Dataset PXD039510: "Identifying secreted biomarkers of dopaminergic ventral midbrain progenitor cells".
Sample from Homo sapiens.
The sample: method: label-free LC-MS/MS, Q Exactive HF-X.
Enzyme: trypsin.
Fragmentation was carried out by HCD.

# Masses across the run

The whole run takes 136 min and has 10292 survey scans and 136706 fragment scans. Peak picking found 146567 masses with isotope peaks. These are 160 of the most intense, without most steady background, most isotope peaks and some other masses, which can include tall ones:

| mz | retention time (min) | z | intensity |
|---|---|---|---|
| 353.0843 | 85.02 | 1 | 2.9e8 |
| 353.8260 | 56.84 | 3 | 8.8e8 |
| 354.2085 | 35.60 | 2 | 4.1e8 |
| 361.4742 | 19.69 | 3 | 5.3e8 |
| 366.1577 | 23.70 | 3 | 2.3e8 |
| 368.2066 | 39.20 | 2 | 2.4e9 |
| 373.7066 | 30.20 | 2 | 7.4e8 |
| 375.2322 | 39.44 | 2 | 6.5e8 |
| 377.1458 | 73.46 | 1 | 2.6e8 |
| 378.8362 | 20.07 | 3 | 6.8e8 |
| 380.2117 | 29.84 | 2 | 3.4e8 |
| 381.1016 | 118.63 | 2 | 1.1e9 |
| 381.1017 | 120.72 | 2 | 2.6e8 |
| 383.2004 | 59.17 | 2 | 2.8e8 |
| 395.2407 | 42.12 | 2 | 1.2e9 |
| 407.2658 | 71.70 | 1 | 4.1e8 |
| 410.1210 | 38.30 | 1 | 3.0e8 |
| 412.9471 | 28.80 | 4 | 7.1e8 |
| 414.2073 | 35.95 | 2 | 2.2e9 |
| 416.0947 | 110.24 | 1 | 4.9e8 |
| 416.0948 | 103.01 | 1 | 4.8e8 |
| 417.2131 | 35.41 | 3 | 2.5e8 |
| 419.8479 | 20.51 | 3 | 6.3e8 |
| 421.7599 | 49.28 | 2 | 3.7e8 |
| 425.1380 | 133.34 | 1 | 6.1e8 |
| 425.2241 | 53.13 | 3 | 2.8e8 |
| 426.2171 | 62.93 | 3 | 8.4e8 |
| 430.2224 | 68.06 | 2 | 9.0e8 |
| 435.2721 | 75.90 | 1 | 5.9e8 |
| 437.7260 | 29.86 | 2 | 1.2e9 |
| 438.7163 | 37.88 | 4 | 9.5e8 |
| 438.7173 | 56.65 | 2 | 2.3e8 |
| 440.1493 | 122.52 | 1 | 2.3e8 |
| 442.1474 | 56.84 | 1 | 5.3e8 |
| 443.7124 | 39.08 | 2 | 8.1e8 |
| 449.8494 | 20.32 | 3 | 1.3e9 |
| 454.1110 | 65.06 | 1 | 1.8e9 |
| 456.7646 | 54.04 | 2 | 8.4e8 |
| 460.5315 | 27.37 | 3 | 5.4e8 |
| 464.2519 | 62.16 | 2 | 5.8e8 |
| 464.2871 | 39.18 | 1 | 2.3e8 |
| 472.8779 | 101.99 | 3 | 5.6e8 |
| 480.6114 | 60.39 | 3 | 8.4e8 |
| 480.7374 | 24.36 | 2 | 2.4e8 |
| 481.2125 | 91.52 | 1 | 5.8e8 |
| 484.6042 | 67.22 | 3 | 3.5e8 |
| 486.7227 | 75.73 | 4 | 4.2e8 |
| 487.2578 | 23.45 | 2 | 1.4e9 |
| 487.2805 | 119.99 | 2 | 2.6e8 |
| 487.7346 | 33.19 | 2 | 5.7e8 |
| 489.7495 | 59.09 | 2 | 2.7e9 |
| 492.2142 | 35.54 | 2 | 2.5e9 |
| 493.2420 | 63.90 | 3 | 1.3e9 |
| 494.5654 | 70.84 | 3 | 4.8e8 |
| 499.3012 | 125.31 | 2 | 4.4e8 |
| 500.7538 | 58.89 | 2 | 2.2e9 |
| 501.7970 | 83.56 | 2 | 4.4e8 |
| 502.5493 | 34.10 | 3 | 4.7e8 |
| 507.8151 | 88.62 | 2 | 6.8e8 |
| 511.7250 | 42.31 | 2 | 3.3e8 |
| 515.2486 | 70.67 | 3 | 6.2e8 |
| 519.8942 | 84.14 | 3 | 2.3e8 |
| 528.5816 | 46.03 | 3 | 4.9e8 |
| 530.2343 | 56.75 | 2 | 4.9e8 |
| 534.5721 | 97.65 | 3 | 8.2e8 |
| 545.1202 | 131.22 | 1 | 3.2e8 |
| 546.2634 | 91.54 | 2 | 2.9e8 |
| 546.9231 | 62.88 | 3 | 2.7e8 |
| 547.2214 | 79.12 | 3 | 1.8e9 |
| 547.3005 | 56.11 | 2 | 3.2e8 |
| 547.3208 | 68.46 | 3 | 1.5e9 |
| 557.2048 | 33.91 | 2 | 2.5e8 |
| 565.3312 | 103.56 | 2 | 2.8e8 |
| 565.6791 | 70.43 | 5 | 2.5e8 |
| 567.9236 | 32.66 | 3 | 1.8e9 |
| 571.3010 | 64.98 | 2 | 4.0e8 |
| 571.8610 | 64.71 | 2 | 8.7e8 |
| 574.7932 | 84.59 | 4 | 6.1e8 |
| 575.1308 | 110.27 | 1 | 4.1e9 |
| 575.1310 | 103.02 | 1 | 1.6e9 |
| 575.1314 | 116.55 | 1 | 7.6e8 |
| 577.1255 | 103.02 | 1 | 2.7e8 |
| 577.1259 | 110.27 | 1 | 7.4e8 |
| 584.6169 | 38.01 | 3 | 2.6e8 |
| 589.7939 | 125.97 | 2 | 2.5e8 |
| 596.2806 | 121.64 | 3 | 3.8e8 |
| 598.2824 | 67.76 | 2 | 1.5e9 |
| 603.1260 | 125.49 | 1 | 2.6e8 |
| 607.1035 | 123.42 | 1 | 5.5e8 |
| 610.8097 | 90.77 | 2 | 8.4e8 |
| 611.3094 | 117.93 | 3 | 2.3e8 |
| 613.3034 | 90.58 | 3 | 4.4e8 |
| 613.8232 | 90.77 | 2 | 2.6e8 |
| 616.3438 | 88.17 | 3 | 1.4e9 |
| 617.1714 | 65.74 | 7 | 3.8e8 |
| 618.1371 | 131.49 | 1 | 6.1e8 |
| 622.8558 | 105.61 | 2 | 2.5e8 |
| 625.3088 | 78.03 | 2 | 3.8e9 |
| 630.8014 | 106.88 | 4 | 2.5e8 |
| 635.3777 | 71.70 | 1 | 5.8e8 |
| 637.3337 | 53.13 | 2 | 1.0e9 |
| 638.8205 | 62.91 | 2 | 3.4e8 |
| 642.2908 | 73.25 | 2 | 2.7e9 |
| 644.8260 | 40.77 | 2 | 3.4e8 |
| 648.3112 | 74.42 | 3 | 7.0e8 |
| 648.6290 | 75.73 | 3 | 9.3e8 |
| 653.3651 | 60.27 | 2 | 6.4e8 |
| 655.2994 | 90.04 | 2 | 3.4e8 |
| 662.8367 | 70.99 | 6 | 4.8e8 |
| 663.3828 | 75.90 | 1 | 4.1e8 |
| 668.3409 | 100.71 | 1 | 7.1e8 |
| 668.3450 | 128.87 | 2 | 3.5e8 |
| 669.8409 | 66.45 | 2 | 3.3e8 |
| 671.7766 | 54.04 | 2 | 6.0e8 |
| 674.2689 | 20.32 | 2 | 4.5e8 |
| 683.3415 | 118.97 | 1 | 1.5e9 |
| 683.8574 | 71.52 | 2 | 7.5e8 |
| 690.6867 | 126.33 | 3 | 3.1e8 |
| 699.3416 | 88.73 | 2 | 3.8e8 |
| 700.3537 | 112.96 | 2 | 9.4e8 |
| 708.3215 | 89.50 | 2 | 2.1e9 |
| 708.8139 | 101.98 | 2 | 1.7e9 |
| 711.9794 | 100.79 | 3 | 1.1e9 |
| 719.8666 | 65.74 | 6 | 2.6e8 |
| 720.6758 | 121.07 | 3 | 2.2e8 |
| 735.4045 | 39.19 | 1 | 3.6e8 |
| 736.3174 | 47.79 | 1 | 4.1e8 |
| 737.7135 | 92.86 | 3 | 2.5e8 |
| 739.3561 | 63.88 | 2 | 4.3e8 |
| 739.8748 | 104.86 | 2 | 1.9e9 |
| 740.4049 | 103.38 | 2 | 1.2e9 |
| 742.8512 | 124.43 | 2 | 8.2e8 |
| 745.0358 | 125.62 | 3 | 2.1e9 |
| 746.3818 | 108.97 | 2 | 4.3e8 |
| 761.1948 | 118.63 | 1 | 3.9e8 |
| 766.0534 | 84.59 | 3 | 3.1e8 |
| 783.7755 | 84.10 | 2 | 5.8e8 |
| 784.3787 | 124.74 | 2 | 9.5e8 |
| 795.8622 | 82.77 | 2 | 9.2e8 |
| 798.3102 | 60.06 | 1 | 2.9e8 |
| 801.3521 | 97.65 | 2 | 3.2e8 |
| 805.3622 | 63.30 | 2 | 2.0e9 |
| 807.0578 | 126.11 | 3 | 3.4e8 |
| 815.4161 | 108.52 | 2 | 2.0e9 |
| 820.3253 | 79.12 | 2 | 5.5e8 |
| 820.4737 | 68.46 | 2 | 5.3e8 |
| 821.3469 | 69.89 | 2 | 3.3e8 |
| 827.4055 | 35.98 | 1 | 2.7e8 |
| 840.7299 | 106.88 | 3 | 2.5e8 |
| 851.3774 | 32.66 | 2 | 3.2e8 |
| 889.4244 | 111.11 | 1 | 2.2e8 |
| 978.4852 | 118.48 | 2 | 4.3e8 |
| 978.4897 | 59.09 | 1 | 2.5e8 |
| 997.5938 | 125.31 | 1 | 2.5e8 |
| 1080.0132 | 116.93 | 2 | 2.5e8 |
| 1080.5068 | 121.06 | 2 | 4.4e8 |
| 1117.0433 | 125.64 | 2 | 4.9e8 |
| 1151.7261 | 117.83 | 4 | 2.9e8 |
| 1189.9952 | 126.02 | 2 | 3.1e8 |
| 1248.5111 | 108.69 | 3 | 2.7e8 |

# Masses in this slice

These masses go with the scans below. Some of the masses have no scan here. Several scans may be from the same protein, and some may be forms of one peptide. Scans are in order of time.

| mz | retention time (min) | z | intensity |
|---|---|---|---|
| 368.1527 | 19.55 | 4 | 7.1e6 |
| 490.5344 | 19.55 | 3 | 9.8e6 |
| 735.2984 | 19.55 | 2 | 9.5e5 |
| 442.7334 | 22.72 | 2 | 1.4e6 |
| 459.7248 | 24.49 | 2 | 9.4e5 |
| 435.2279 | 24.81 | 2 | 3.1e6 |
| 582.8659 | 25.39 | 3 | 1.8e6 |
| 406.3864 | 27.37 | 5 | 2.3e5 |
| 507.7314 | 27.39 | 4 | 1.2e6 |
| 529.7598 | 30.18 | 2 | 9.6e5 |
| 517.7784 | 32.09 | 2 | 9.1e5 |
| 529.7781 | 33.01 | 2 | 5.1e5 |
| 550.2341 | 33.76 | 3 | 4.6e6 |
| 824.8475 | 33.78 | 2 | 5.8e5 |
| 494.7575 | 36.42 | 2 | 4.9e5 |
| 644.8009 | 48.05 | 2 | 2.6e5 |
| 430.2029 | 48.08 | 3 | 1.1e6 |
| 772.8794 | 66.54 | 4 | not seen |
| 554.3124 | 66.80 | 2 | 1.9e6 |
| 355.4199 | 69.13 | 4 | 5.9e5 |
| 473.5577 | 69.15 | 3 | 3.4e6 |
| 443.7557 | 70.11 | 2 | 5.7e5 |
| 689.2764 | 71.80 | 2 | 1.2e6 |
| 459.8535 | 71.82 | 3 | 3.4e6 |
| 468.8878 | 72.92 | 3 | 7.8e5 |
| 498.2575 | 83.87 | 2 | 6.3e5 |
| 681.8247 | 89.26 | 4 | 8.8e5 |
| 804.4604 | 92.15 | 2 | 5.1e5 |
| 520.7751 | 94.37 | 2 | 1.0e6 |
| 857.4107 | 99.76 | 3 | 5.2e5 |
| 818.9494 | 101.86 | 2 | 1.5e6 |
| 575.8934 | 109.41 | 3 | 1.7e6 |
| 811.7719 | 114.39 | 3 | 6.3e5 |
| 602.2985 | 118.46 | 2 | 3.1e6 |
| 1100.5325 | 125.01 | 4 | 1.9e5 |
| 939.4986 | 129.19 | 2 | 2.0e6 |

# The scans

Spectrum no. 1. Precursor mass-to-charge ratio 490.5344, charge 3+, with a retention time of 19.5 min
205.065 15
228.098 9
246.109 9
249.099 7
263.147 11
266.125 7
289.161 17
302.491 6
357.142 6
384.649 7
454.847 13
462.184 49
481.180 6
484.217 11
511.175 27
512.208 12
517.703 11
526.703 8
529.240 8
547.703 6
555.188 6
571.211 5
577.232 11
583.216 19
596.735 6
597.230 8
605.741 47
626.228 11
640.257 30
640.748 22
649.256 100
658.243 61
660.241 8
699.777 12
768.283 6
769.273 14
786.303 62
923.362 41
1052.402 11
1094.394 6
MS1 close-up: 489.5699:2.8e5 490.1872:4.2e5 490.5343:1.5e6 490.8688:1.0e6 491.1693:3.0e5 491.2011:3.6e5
Peaks accounted for: y3 +GGR = 289.16; y4 +C(+119.00) = 511.18; y5 +F = 658.24; y6 +Q = 786.30; y7 +H = 923.36; y7++ = 462.18; y8 +E = 1052.40; y8++ = 526.70; y9++ +T = 577.23; y10++ +G = 605.74; y11++ +S = 649.26; y12++ +T = 699.78; y6-NH3 = 769.27; y8-H2O++ = 517.70; y10-H2O++ = 596.74; y10-NH3++ = 597.23; y11-NH3++ = 640.75; internal-TSG-H2O = 228.10; internal-TSG = 246.11; internal-HQ = 266.13
Candidate: ATSGTEHQFC(+119.00)GGR (confidence 90%)
From: Procollagen C-endopeptidase enhancer 1 (PCOLCE, Q15113)

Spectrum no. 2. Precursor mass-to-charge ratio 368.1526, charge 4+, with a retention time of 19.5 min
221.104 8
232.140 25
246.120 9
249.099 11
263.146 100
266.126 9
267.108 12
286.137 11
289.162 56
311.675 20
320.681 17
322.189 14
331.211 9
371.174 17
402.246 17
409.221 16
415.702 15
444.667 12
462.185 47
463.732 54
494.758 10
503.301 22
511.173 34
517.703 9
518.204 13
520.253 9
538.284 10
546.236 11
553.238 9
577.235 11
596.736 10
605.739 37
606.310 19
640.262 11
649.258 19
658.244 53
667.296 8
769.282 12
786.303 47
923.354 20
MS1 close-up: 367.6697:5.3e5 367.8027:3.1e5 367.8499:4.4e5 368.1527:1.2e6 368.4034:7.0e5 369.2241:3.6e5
Same neutral mass as scan 1, at another charge and at about the same time. Recurring here: scan 1's y4, y5, y6, y7, y7++, y9++, y10++ and y11++.
Peaks accounted for: y2 +GR = 232.14; y3 +G = 289.16; y4 +C(+119.00) = 511.17; y5 +F = 658.24; y6 +Q = 786.30; y7 +H = 923.35; y7++ = 462.19; y9++ +TE = 577.24; y10++ +G = 605.74; y11++ +S = 649.26; y6-NH3 = 769.28; y8-H2O++ = 517.70; y10-H2O++ = 596.74; y11-H2O++ = 640.26; internal-EH-H2O = 249.10; internal-HQ = 266.13; internal-EH = 267.11
Candidate: ATSGTEHQFC(+119.00)GGR (confidence 90%)
From: Procollagen C-endopeptidase enhancer 1 (PCOLCE, Q15113)

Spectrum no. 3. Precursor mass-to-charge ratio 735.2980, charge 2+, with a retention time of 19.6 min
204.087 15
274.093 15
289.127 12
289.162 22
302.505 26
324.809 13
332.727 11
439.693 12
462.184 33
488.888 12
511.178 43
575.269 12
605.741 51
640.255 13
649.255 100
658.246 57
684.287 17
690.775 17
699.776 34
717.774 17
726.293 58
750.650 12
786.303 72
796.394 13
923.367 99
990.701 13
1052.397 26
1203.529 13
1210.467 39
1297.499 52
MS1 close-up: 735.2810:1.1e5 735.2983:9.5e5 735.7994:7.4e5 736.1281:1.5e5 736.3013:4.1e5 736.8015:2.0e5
The same neutral mass as scan 1, in a different charge state and at about the same time. The peaks in common include scan 1's y5, y6, y7, y7++, y8, y10++, y11++ and y12++.
Peaks accounted for: y3 +GGR = 289.16; y4 +C(+119.00) = 511.18; y5 +F = 658.25; y6 +Q = 786.30; y7 +H = 923.37; y7++ = 462.18; y8 +E = 1052.40; y10 +GT = 1210.47; y10++ = 605.74; y11 +S = 1297.50; y11++ = 649.26; y12++ +T = 699.78; b7 = 684.29; y11-H2O++ = 640.26; y12-H2O++ = 690.78; prec-H2O++ = 726.29
Candidate: ATSGTEHQFC(+119.00)GGR (confidence 90%)
From: Procollagen C-endopeptidase enhancer 1 (PCOLCE, Q15113)

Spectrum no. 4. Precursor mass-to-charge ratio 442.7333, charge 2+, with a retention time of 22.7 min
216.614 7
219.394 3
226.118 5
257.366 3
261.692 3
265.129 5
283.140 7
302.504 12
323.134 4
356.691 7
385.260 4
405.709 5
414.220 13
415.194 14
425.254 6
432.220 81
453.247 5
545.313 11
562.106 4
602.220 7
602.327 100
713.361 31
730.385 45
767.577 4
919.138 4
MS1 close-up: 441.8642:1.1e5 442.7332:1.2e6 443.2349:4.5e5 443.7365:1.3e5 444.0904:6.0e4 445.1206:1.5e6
Peaks accounted for: y4 = 432.22; y4++ = 216.61; y6 +GL = 602.33; y7 +Q = 730.39; y8++ +P = 414.22; b3 +GPQ = 283.14; b5 +GL = 453.25; y4-NH3 = 415.19; y7-NH3 = 713.36; y7-H2O++ = 356.69; y8-NH3++ = 405.71; b3-H2O = 265.13; b4-NH3 = 323.13; a5 = 425.25; internal-PQ = 226.12
Candidate: GPQGLP(+15.99)GSR (confidence 70%)
From: Collagen alpha-1(IX) chain (COL9A1, P20849), if the peptide is right

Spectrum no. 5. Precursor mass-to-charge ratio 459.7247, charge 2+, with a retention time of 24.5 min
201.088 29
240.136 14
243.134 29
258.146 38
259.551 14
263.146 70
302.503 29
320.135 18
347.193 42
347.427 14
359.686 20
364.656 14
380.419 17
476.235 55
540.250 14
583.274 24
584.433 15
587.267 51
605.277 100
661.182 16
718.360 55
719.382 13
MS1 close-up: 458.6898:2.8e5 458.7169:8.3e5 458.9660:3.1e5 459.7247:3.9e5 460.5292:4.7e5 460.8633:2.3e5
Peaks accounted for: y3 +AEK = 347.19; y4 +E = 476.24; y5 +E = 605.28; y6 +L = 718.36; y6++ = 359.69; b2 +EA = 201.09; y2-H2O = 258.15; y5-H2O = 587.27; internal-LE = 243.13
Candidate: EALEEAEK (confidence 99%)
From: Laminin subunit beta-1 (LAMB1, P07942)

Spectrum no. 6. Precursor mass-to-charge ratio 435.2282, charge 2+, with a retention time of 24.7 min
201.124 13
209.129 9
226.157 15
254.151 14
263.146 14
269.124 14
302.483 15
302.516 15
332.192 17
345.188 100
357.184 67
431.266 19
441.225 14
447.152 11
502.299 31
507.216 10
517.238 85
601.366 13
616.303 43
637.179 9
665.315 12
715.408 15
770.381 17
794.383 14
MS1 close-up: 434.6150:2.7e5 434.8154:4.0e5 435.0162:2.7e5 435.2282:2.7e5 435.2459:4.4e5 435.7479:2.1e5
Peaks accounted for: y3 +P(+15.99)GR = 345.19; y5 +GD = 517.24; y6 +V = 616.30; y7++ +P = 357.18; y8 +G = 770.38; b3 +VGP = 254.15; a3 = 226.16
Candidate: VGPVGDP(+15.99)GR (confidence 70%)
From: Collagen alpha-1(IX) chain (COL9A1, P20849), if the peptide is right

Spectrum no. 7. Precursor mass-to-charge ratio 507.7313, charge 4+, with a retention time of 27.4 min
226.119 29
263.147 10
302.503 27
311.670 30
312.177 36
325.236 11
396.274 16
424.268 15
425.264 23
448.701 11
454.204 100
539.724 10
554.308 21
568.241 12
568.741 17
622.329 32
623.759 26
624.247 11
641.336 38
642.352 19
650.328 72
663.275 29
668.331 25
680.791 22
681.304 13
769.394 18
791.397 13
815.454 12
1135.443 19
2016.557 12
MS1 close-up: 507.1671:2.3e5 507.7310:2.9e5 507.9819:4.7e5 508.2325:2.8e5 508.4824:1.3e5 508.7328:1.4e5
Peaks accounted for: y2 +HR = 312.18; y3 +L = 425.26; y4 +E = 554.31; y5 +S = 641.34; y6 +Q = 769.39; y8++ +SC(+119.00) = 539.72; y9 +G = 1135.44; y9++ = 568.24; y11++ +PQ = 680.79; y11+++ = 454.20; b6 = 668.33; y10-NH3++ = 623.76; b6-H2O = 650.33; internal-PQ = 226.12; internal-ARPV = 424.27; y9++ M+1 = 568.74
Candidate: EDARPVPQGSC(+119.00)QSELHR (confidence 85%)
From: Insulin-like growth factor-binding protein 4 (IGFBP4, P22692)

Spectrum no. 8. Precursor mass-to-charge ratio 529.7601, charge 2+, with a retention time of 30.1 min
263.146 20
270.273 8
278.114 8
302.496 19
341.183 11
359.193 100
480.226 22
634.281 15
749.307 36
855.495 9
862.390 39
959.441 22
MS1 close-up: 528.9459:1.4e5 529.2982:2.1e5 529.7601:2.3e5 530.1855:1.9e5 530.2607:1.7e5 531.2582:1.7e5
Peaks accounted for: y5 = 634.28; y6 +D = 749.31; y7 +I = 862.39; y8 +P = 959.44; y8++ = 480.23
Candidate: VPIDTDNER (confidence 99%)
From: Immunoglobulin superfamily DCC subclass member 3 (IGDCC3, Q8IVU1)

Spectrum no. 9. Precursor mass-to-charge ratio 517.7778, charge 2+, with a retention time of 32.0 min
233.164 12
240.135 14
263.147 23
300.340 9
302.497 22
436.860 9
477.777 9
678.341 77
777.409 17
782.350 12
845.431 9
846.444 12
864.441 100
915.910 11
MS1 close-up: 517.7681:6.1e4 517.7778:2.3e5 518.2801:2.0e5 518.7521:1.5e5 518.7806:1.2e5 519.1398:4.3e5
Peaks accounted for: y6 = 678.34; y7 +V = 777.41; y8 +S = 864.44; y8-H2O = 846.44; b3-H2O = 240.14
Candidate: AVSVSSTEVR (confidence 90%)
From: Immunoglobulin superfamily DCC subclass member 3 (IGDCC3, Q8IVU1)

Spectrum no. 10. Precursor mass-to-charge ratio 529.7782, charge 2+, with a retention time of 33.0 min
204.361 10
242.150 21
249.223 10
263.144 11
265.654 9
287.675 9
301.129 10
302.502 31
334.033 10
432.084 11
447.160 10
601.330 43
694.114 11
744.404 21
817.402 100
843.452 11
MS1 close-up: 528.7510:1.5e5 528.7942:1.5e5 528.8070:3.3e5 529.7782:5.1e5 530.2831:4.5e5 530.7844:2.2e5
Peaks accounted for: y5 = 601.33; y7 +SE = 817.40; b2 +LQ = 242.15
Candidate: LQSEPESIR (confidence 60%)
From: Clathrin light chain A (CLTA, P09496), if the peptide is right

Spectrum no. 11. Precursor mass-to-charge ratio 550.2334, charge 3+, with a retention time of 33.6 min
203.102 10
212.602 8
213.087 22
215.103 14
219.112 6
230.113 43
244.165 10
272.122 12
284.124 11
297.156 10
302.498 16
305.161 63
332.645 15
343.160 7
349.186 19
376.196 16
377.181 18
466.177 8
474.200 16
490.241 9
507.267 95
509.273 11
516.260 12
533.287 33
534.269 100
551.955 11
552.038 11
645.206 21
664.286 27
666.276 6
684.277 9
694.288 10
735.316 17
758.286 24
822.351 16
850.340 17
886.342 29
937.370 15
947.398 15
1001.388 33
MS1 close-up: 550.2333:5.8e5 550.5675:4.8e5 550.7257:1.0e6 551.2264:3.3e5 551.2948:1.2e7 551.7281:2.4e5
Peaks accounted for: y2 +PK = 244.17; y3 +C(+119.00) = 466.18; y5 +PT = 664.29; y5++ = 332.65; y6 +A = 735.32; y7 +D = 850.34; y8 +P = 947.40; y8++ = 474.20; y9-NH3 = 1001.39; b2-H2O = 213.09; b7-H2O = 684.28; a2 = 203.10; internal-SPS = 272.12; internal-APD = 284.12; internal-SPSA = 343.16
Candidate: TEESPSAPDAPTC(+119.00)PK (confidence 40%)
From: Procollagen C-endopeptidase enhancer 1 (PCOLCE, Q15113), if the peptide is right

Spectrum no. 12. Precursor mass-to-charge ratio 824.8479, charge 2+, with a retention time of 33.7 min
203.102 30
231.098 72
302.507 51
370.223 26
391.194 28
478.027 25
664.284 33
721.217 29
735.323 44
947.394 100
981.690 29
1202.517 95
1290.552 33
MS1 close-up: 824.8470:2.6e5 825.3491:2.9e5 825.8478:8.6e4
Peaks accounted for: y5 = 664.28; y6 +A = 735.32; y8 +PD = 947.39; y11 +PSA = 1202.52; b2 +TE = 231.10; a2 = 203.10
Candidate: TEESPSAPDAPTC(+119.00)PK (confidence 35%)
From: Procollagen C-endopeptidase enhancer 1 (PCOLCE, Q15113), if the peptide is right

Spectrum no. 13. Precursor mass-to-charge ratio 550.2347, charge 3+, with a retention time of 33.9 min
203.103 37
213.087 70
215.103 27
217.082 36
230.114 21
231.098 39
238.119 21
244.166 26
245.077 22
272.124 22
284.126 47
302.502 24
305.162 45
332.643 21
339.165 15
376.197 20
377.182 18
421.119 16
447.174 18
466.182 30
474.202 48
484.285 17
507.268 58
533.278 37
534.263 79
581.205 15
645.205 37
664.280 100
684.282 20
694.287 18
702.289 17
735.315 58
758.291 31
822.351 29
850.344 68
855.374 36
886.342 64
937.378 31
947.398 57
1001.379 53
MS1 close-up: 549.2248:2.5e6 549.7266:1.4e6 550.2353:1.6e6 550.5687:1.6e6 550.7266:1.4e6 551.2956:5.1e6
Peaks accounted for: y2 +PK = 244.17; y3 +C(+119.00) = 466.18; y5 +PT = 664.28; y5++ = 332.64; y6 +A = 735.32; y7 +D = 850.34; y8 +P = 947.40; y8++ = 474.20; b2 +TE = 231.10; b4 +ES = 447.17; b7 +PSA = 702.29; b2-H2O = 213.09; b7-H2O = 684.28; a2 = 203.10; internal-ES = 217.08; internal-SPS = 272.12; internal-APD = 284.13; internal-PTC(+119.00) = 421.12
Candidate: TEESPSAPDAPTC(+119.00)PK (confidence 90%)
From: Procollagen C-endopeptidase enhancer 1 (PCOLCE, Q15113)

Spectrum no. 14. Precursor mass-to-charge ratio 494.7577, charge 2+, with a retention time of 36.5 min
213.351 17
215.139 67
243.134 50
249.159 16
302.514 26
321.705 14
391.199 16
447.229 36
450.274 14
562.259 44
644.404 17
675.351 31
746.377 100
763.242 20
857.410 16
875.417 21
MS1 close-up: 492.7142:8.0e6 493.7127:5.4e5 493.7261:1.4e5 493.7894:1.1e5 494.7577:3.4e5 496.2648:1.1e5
Peaks accounted for: y4 = 447.23; y5 +D = 562.26; y6 +L = 675.35; y7 +A = 746.38; y8 +E = 875.42; b2 +LE = 243.13; y8-H2O = 857.41; a2 = 215.14
Candidate: LEALDANSR (confidence 99%)
From: Clathrin light chain A (CLTA, P09496)

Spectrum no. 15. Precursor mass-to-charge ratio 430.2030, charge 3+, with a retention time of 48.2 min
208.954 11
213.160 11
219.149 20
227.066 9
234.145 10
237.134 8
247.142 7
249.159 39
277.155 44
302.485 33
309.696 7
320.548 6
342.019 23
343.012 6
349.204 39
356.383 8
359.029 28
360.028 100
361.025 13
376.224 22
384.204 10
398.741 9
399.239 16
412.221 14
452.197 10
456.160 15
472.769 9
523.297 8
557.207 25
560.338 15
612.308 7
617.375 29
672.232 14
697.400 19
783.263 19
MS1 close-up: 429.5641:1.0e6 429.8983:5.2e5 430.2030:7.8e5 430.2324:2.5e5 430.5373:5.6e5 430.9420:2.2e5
Peaks accounted for: y2 +SK = 234.15; y3 +C(+119.00) = 456.16; y4 +T = 557.21; y5 +D = 672.23; b2 +YI = 277.16; b3 +V = 376.22; y6-NH3 = 783.26; a2 = 249.16
Candidate: YIVLQDTC(+119.00)SK (confidence 90%)
From: Collagen alpha-2(V) chain (COL5A2, P05997)

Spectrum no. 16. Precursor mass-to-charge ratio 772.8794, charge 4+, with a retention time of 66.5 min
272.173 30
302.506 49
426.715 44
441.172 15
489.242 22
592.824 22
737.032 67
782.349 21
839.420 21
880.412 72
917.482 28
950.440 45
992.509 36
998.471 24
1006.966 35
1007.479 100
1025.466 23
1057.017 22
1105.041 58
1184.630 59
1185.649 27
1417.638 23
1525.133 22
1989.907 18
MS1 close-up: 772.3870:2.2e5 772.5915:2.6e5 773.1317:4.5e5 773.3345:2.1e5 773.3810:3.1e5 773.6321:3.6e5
Peaks accounted for: y8 = 917.48; y11 +PAV = 1184.63; y11++ = 592.82; y15++ = 839.42; y16++ +C(+119.00) = 950.44; y17++ +I = 1006.97; y19++ +PV = 1105.04; y19+++ = 737.03; b8 = 880.41; b9++ +P = 489.24; y17-NH3++ = 998.47
Candidate: VHKEDDGVPVIC(+119.00)QVEHPAVTGNLQTQR (confidence 40%)
From: Cell adhesion molecule 1 (CADM1, Q9BY67), if the peptide is right

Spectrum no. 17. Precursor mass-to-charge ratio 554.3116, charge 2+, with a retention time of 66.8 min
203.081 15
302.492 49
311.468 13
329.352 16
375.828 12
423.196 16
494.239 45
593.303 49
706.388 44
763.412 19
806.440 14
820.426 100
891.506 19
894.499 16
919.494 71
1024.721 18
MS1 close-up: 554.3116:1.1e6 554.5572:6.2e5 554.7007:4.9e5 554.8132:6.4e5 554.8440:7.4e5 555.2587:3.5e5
Peaks accounted for: b4 = 423.20; b5 +A = 494.24; b6 +V = 593.30; b7 +I = 706.39; b8 +G = 763.41; b9 +G = 820.43; b10 +V = 919.49; a10 = 891.51
Candidate: AVDHAVIGGVVA (confidence 99%)
From: Cell adhesion molecule 1 (CADM1, Q9BY67)

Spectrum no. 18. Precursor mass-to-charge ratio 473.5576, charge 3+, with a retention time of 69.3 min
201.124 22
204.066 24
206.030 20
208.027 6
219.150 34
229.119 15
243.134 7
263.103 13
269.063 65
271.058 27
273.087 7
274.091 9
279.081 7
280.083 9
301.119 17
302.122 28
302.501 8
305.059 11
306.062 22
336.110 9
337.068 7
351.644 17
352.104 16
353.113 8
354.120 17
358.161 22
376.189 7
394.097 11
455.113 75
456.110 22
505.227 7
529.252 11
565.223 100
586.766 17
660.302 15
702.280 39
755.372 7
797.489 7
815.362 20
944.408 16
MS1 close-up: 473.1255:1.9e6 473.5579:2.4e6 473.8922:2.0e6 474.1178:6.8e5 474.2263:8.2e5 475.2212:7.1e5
Peaks accounted for: y4 = 565.22; y5 +H = 702.28; y5++ = 351.64; y6 +L = 815.36; y7 +E = 944.41; y8++ +L = 529.25; y9++ +D = 586.77; y10++ +F = 660.30; a2 = 219.15; internal-DLE = 358.16; internal-FDL = 376.19; internal-FDLE = 505.23
Candidate: VFDLELHPAC(+119.00)R (confidence 85%)
From: Procollagen C-endopeptidase enhancer 1 (PCOLCE, Q15113)

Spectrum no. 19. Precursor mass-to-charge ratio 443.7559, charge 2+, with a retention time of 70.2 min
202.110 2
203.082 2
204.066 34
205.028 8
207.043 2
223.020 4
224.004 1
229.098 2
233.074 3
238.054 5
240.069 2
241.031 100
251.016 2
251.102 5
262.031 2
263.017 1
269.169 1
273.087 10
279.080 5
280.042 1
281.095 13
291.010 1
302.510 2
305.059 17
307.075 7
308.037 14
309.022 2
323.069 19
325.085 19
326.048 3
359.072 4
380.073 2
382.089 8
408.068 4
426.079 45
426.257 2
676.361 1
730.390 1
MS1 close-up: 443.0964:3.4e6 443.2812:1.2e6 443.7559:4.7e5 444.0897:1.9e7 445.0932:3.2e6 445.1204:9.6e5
Peaks accounted for: y5 = 676.36
Candidate: PLITWEK (confidence 30%)
From: Immunoglobulin superfamily DCC subclass member 3 (IGDCC3, Q8IVU1) (or a close relative), if the peptide is right

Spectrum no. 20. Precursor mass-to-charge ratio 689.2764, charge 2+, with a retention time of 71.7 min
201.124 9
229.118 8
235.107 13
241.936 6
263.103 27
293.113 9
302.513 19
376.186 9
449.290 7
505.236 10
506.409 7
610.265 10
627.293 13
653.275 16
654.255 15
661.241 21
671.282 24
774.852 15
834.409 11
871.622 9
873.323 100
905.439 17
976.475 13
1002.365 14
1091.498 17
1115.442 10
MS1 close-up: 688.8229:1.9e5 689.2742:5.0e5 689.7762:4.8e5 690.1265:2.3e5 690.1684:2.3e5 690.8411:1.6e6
Peaks accounted for: y4 = 661.24; y6 +PD = 873.32; y7 +E = 1002.37; y8 +L = 1115.44; b2 +FD = 263.10; b3 +L = 376.19; b4 +E = 505.24; a2 = 235.11; internal-DL-CO = 201.12; internal-DL = 229.12
Candidate: FDLEPDTYC(+119.00)R (confidence 35%)
From: Procollagen C-endopeptidase enhancer 1 (PCOLCE, Q15113), if the peptide is right

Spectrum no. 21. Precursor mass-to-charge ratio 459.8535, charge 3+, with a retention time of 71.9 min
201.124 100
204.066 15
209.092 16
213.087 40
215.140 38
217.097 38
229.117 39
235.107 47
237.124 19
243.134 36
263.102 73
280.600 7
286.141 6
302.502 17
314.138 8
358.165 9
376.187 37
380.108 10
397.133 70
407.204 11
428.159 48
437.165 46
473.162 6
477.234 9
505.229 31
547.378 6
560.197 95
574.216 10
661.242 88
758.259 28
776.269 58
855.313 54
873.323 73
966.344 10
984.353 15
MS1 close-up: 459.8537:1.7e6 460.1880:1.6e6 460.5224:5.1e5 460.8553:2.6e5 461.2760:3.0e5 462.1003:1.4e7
Peaks accounted for: y2 +C(+119.00)R = 397.13; y3 +Y = 560.20; y3++ = 280.60; y4 +T = 661.24; y5 +D = 776.27; y6 +P = 873.32; y6++ = 437.17; b2 +FD = 263.10; b3 +L = 376.19; b4 +E = 505.23; y2-NH3 = 380.11; y5-H2O = 758.26; y6-H2O = 855.31; y6-H2O++ = 428.16; y7-H2O = 984.35; a2 = 235.11; a4 = 477.23; internal-DL-CO = 201.12; internal-PD = 213.09; internal-LE-CO = 215.14; internal-DL = 229.12; internal-LE = 243.13
Candidate: FDLEPDTYC(+119.00)R (confidence 90%)
From: Procollagen C-endopeptidase enhancer 1 (PCOLCE, Q15113)

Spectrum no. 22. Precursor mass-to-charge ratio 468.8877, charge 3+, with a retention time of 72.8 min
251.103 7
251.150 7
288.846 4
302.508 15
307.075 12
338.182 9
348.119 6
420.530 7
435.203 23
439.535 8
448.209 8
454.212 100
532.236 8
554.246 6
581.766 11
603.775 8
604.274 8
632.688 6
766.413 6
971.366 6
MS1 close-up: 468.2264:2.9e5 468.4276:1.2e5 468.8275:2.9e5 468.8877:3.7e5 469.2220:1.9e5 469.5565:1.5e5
Peaks accounted for: no assignments
Candidate: unknown

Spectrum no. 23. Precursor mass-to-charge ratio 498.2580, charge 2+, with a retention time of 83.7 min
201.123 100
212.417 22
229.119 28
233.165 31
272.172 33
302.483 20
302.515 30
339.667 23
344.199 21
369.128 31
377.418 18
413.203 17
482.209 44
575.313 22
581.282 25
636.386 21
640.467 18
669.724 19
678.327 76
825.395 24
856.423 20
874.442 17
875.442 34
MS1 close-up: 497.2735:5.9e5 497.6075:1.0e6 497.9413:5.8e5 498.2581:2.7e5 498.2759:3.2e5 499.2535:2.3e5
Peaks accounted for: y2 +C(+119.00)K = 369.13; y3 +L = 482.21; y4 +V = 581.28; y5 +P = 678.33; y5++ = 339.67; y6 +F = 825.40; y6++ = 413.20; internal-FPV = 344.20
Candidate: GIFPVLC(+119.00)K (confidence 90%)
From: Pyruvate kinase PKM (PKM, P14618)

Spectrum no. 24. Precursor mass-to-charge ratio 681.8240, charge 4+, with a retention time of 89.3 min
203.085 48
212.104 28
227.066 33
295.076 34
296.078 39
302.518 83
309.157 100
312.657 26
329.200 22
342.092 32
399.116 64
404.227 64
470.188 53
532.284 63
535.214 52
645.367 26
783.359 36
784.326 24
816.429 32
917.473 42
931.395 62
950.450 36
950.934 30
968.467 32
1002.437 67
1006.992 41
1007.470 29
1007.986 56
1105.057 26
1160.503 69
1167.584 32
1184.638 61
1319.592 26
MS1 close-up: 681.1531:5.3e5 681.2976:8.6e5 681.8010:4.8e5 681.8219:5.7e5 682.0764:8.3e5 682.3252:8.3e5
Peaks accounted for: y3 +TQR = 404.23; y4 +Q = 532.28; y5 +L = 645.37; y7 +GN = 816.43; y8 +T = 917.47; y11 +PAV = 1184.64; y16++ = 950.45; y17++ +I = 1006.99; y19++ +PV = 1105.06; b2-H2O = 227.07; b3-H2O = 342.09; b4-H2O = 399.12
Candidate: EDDGVPVIC(+119.00)QVEHPAVTGNLQTQR (confidence 35%)
From: Cell adhesion molecule 1 (CADM1, Q9BY67), if the peptide is right

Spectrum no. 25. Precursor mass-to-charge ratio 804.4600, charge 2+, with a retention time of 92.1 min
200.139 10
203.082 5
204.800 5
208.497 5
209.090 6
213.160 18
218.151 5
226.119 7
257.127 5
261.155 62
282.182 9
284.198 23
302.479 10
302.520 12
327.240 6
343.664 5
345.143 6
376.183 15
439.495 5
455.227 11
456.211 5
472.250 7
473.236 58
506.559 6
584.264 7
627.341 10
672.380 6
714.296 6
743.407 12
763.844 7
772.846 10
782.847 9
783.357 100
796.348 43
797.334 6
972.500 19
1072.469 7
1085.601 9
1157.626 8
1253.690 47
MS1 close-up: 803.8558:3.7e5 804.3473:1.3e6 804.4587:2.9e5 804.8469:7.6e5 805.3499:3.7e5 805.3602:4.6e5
Peaks accounted for: y6 = 672.38; y7 +A = 743.41; y9 +TQ = 972.50; y10 +I = 1085.60; y12 +PA = 1253.69; y12++ = 627.34; b2 +VL = 213.16; b3 +A = 284.20; internal-PAI = 282.18
Candidate: VLAAPAITQAPEALSR (confidence 90%)
From: Immunoglobulin superfamily DCC subclass member 4 (IGDCC4, Q8TDY8)

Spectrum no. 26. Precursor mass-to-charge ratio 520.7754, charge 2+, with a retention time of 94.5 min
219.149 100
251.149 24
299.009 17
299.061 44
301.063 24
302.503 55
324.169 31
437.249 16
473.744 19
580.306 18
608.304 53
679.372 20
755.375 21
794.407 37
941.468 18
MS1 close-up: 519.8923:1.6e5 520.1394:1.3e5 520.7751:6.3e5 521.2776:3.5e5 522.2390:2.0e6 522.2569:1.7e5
Peaks accounted for: y3 +HPA = 324.17; y4 +L = 437.25; y6 +LE = 679.37; y7 +D = 794.41; y8 +F = 941.47; a2 = 219.15; internal-LH = 251.15
Candidate: VFDLELHPA (confidence 99%)
From: Procollagen C-endopeptidase enhancer 1 (PCOLCE, Q15113)

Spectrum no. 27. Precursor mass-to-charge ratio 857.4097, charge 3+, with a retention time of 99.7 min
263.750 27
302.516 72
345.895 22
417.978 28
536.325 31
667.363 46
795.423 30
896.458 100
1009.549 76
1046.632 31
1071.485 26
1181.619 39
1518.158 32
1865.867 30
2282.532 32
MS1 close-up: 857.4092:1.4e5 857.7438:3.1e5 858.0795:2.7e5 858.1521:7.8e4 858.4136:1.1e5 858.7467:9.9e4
Peaks accounted for: y4 = 536.33; y5 +M = 667.36; y6 +Q = 795.42; y7 +T = 896.46; y8 +I = 1009.55; y10 +TA = 1181.62
Candidate: GSQFAYGDHQSPNTAITQMTFLR (confidence 90%)
From: Collagen alpha-2(V) chain (COL5A2, P05997)

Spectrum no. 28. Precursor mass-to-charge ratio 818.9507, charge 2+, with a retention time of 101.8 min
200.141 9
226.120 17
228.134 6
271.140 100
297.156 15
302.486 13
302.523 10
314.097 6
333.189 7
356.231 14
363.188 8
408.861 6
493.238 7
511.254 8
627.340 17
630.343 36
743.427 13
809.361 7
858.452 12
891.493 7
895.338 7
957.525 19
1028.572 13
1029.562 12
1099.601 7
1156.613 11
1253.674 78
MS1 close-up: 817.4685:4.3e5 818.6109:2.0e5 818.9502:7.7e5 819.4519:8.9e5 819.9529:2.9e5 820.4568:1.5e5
Peaks accounted for: y3 +SEK = 363.19; y6 +PAV = 630.34; y7 +L = 743.43; y8 +D = 858.45; y9 +V = 957.53; y10 +A = 1028.57; y11 +A = 1099.60; y12 +G = 1156.61; y13 +P = 1253.67; y13++ = 627.34; b3 +GVN = 271.14; internal-NL-CO = 200.14; internal-PGA = 226.12; internal-NL = 228.13; internal-PGAA = 297.16; internal-PGAAVD = 511.25
Candidate: GVNLPGAAVDLPAVSEK (confidence 99%)
From: Pyruvate kinase PKM (PKM, P14618)

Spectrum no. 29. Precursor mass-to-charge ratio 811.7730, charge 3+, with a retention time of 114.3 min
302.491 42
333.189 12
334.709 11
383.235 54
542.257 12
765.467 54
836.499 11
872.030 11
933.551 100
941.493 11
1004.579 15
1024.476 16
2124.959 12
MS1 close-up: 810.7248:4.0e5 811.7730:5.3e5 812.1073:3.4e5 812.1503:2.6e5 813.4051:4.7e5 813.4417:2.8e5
Peaks accounted for: y6++ = 334.71; y7 +P = 765.47; y7++ = 383.24; y8 +A = 836.50; y9 +P = 933.55; y10 +A = 1004.58; b7-H2O = 542.26
Candidate: GASSASVPTLASTLGEAPAPPPLSVR (confidence 60%)
From: Immunoglobulin superfamily DCC subclass member 3 (IGDCC3, Q8IVU1), if the peptide is right

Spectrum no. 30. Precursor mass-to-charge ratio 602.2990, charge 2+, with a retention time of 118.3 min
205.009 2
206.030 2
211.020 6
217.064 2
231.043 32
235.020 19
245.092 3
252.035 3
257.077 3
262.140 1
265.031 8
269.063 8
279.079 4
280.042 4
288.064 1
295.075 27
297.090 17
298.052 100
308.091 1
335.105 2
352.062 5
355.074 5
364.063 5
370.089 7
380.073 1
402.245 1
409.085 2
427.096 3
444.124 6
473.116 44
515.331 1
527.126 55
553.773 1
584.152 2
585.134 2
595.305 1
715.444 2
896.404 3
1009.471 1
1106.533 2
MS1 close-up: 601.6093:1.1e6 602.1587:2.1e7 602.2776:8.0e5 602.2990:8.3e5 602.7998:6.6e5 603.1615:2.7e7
Peaks accounted for: y2 +DK = 262.14; y5 +GIY = 595.31
Candidate: EKSYTGIYDK (confidence 60%)
From: Cardiomyopathy-associated protein 5 (CMYA5, Q8N3K9), if the peptide is right

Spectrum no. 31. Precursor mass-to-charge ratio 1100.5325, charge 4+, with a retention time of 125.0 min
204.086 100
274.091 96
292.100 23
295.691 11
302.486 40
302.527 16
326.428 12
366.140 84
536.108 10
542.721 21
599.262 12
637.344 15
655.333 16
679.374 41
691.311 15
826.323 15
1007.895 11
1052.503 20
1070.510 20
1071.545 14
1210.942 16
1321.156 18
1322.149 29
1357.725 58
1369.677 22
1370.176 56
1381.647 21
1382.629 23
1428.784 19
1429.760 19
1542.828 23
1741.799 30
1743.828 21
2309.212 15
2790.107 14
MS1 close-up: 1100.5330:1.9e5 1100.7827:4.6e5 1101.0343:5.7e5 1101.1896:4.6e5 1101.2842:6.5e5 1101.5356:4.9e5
Peaks accounted for: y5 = 637.34; y12 = 1357.73; y12++ = 679.37; y13 +A = 1428.78; y23++ = 1321.16; y24++ +P = 1369.68; y36+++ = 1381.65; b10 = 1070.51; b7-H2O = 655.33; b10-H2O = 1052.50; b16-NH3 = 1741.80; y24++ M+1 = 1370.18
Candidate: AQGTLTTPNWPESDYPPGISC(+119.00)SWHIIAPPDQVIALTFEK (confidence 35%)
From: Procollagen C-endopeptidase enhancer 1 (PCOLCE, Q15113), if the peptide is right

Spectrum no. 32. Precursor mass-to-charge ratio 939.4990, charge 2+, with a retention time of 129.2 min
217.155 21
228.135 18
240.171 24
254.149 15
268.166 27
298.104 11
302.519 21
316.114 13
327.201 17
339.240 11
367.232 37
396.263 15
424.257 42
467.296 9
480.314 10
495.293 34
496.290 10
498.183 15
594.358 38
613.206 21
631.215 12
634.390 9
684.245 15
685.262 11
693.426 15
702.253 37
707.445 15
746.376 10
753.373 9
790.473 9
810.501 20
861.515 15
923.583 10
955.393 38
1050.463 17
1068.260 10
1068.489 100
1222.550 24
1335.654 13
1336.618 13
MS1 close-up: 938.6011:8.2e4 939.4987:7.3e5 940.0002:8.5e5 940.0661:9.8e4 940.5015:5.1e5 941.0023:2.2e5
Peaks accounted for: y2 +VV = 217.16; y9 = 810.50; y10 +I = 923.58; b3 +EGE = 316.11; b6 +EAD = 631.22; b7 +A = 702.25; b10 +PGV = 955.39; b11 +I = 1068.49; b13 +PG = 1222.55; b14 +I = 1335.65; b3-H2O = 298.10; b5-H2O = 498.18; b6-H2O = 613.21; b7-H2O = 684.25; b11-H2O = 1050.46; internal-VGA = 228.14; internal-PGV = 254.15; internal-IPG = 268.17; internal-GIVG = 327.20; internal-PGVI = 367.23; internal-PGIVGA = 495.29
Candidate: EGEEADAPGVIPGIVGAVVV (confidence 90%)
From: CD99 antigen (CD99, P14209)

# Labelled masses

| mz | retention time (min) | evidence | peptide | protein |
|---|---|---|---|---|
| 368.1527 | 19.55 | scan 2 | ATSGTEHQFC(+119.00)GGR | PCOLCE |
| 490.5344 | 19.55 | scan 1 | ATSGTEHQFC(+119.00)GGR | PCOLCE |
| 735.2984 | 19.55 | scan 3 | ATSGTEHQFC(+119.00)GGR | PCOLCE |
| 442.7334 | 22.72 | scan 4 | GPQGLP(+15.99)GSR (uncertain) | COL9A1, if the peptide is right |
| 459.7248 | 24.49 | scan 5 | EALEEAEK | LAMB1 |
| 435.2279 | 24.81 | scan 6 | VGPVGDP(+15.99)GR (uncertain) | COL9A1, if the peptide is right |
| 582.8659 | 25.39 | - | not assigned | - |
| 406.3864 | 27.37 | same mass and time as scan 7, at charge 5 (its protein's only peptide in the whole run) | EDARPVPQGSC(+119.00)QSELHR | IGFBP4 (rests on one peptide) |
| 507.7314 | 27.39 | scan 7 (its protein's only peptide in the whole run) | EDARPVPQGSC(+119.00)QSELHR | IGFBP4 (rests on one peptide) |
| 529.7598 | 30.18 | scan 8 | VPIDTDNER | IGDCC3 |
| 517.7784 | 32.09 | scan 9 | AVSVSSTEVR | IGDCC3 |
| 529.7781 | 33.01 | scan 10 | LQSEPESIR (uncertain) | CLTA, if the peptide is right |
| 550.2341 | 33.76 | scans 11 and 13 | TEESPSAPDAPTC(+119.00)PK | PCOLCE |
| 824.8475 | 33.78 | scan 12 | TEESPSAPDAPTC(+119.00)PK (only a guess) | PCOLCE, if the peptide is right |
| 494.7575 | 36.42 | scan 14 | LEALDANSR | CLTA |
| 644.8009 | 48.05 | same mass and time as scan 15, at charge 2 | YIVLQDTC(+119.00)SK | COL5A2 |
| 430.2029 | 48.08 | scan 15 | YIVLQDTC(+119.00)SK | COL5A2 |
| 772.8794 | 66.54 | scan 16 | VHKEDDGVPVIC(+119.00)QVEHPAVTGNLQTQR (only a guess) | CADM1, if the peptide is right |
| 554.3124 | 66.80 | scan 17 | AVDHAVIGGVVA | CADM1 |
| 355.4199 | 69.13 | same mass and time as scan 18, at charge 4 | VFDLELHPAC(+119.00)R | PCOLCE |
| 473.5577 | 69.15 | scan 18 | VFDLELHPAC(+119.00)R | PCOLCE |
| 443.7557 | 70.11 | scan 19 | PLITWEK (only a guess) | IGDCC3 (or a close relative), if the peptide is right |
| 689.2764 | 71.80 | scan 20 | FDLEPDTYC(+119.00)R (only a guess) | PCOLCE, if the peptide is right |
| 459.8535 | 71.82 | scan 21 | FDLEPDTYC(+119.00)R | PCOLCE |
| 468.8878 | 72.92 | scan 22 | not assigned | - |
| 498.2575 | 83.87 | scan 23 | GIFPVLC(+119.00)K | PKM |
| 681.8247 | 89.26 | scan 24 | EDDGVPVIC(+119.00)QVEHPAVTGNLQTQR (only a guess) | CADM1, if the peptide is right |
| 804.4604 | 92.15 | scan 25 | VLAAPAITQAPEALSR | IGDCC4 |
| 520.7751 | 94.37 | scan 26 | VFDLELHPA | PCOLCE |
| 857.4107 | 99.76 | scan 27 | GSQFAYGDHQSPNTAITQMTFLR | COL5A2 |
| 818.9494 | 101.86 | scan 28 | GVNLPGAAVDLPAVSEK | PKM |
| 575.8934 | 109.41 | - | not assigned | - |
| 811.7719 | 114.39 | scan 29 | GASSASVPTLASTLGEAPAPPPLSVR (uncertain) | IGDCC3, if the peptide is right |
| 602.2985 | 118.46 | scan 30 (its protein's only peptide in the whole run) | EKSYTGIYDK (uncertain) | CMYA5, if the peptide is right (rests on one peptide) |
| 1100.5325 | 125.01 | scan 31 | AQGTLTTPNWPESDYPPGISC(+119.00)SWHIIAPPDQVIALTFEK (only a guess) | PCOLCE, if the peptide is right |
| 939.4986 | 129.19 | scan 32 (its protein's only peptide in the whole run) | EGEEADAPGVIPGIVGAVVV | CD99 (rests on one peptide) |

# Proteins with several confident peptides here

- Scans 1, 2, 3, 13, 18, 21 and 26: 5 peptides of Procollagen C-endopeptidase enhancer 1 (PCOLCE, Q15113). These scans cover residues 81-91, 150-162, 205-214 and 306-320 of its 449 residues. Scans 11, 12, 20 and 31 may belong here too.
- Scans 8 and 9: 2 peptides of Immunoglobulin superfamily DCC subclass member 3 (IGDCC3, Q8IVU1). These scans cover residues 177-185 and 432-441 of its 814 residues. Scans 19 and 29 may belong here too.
- Scans 15 and 27: 2 peptides of Collagen alpha-2(V) chain (COL5A2, P05997). These scans cover residues 1369-1391 and 1443-1452 of its 1499 residues.
- Scans 23 and 28: 2 peptides of Pyruvate kinase PKM (PKM, P14618). These scans cover residues 208-224 and 468-475 of its 531 residues.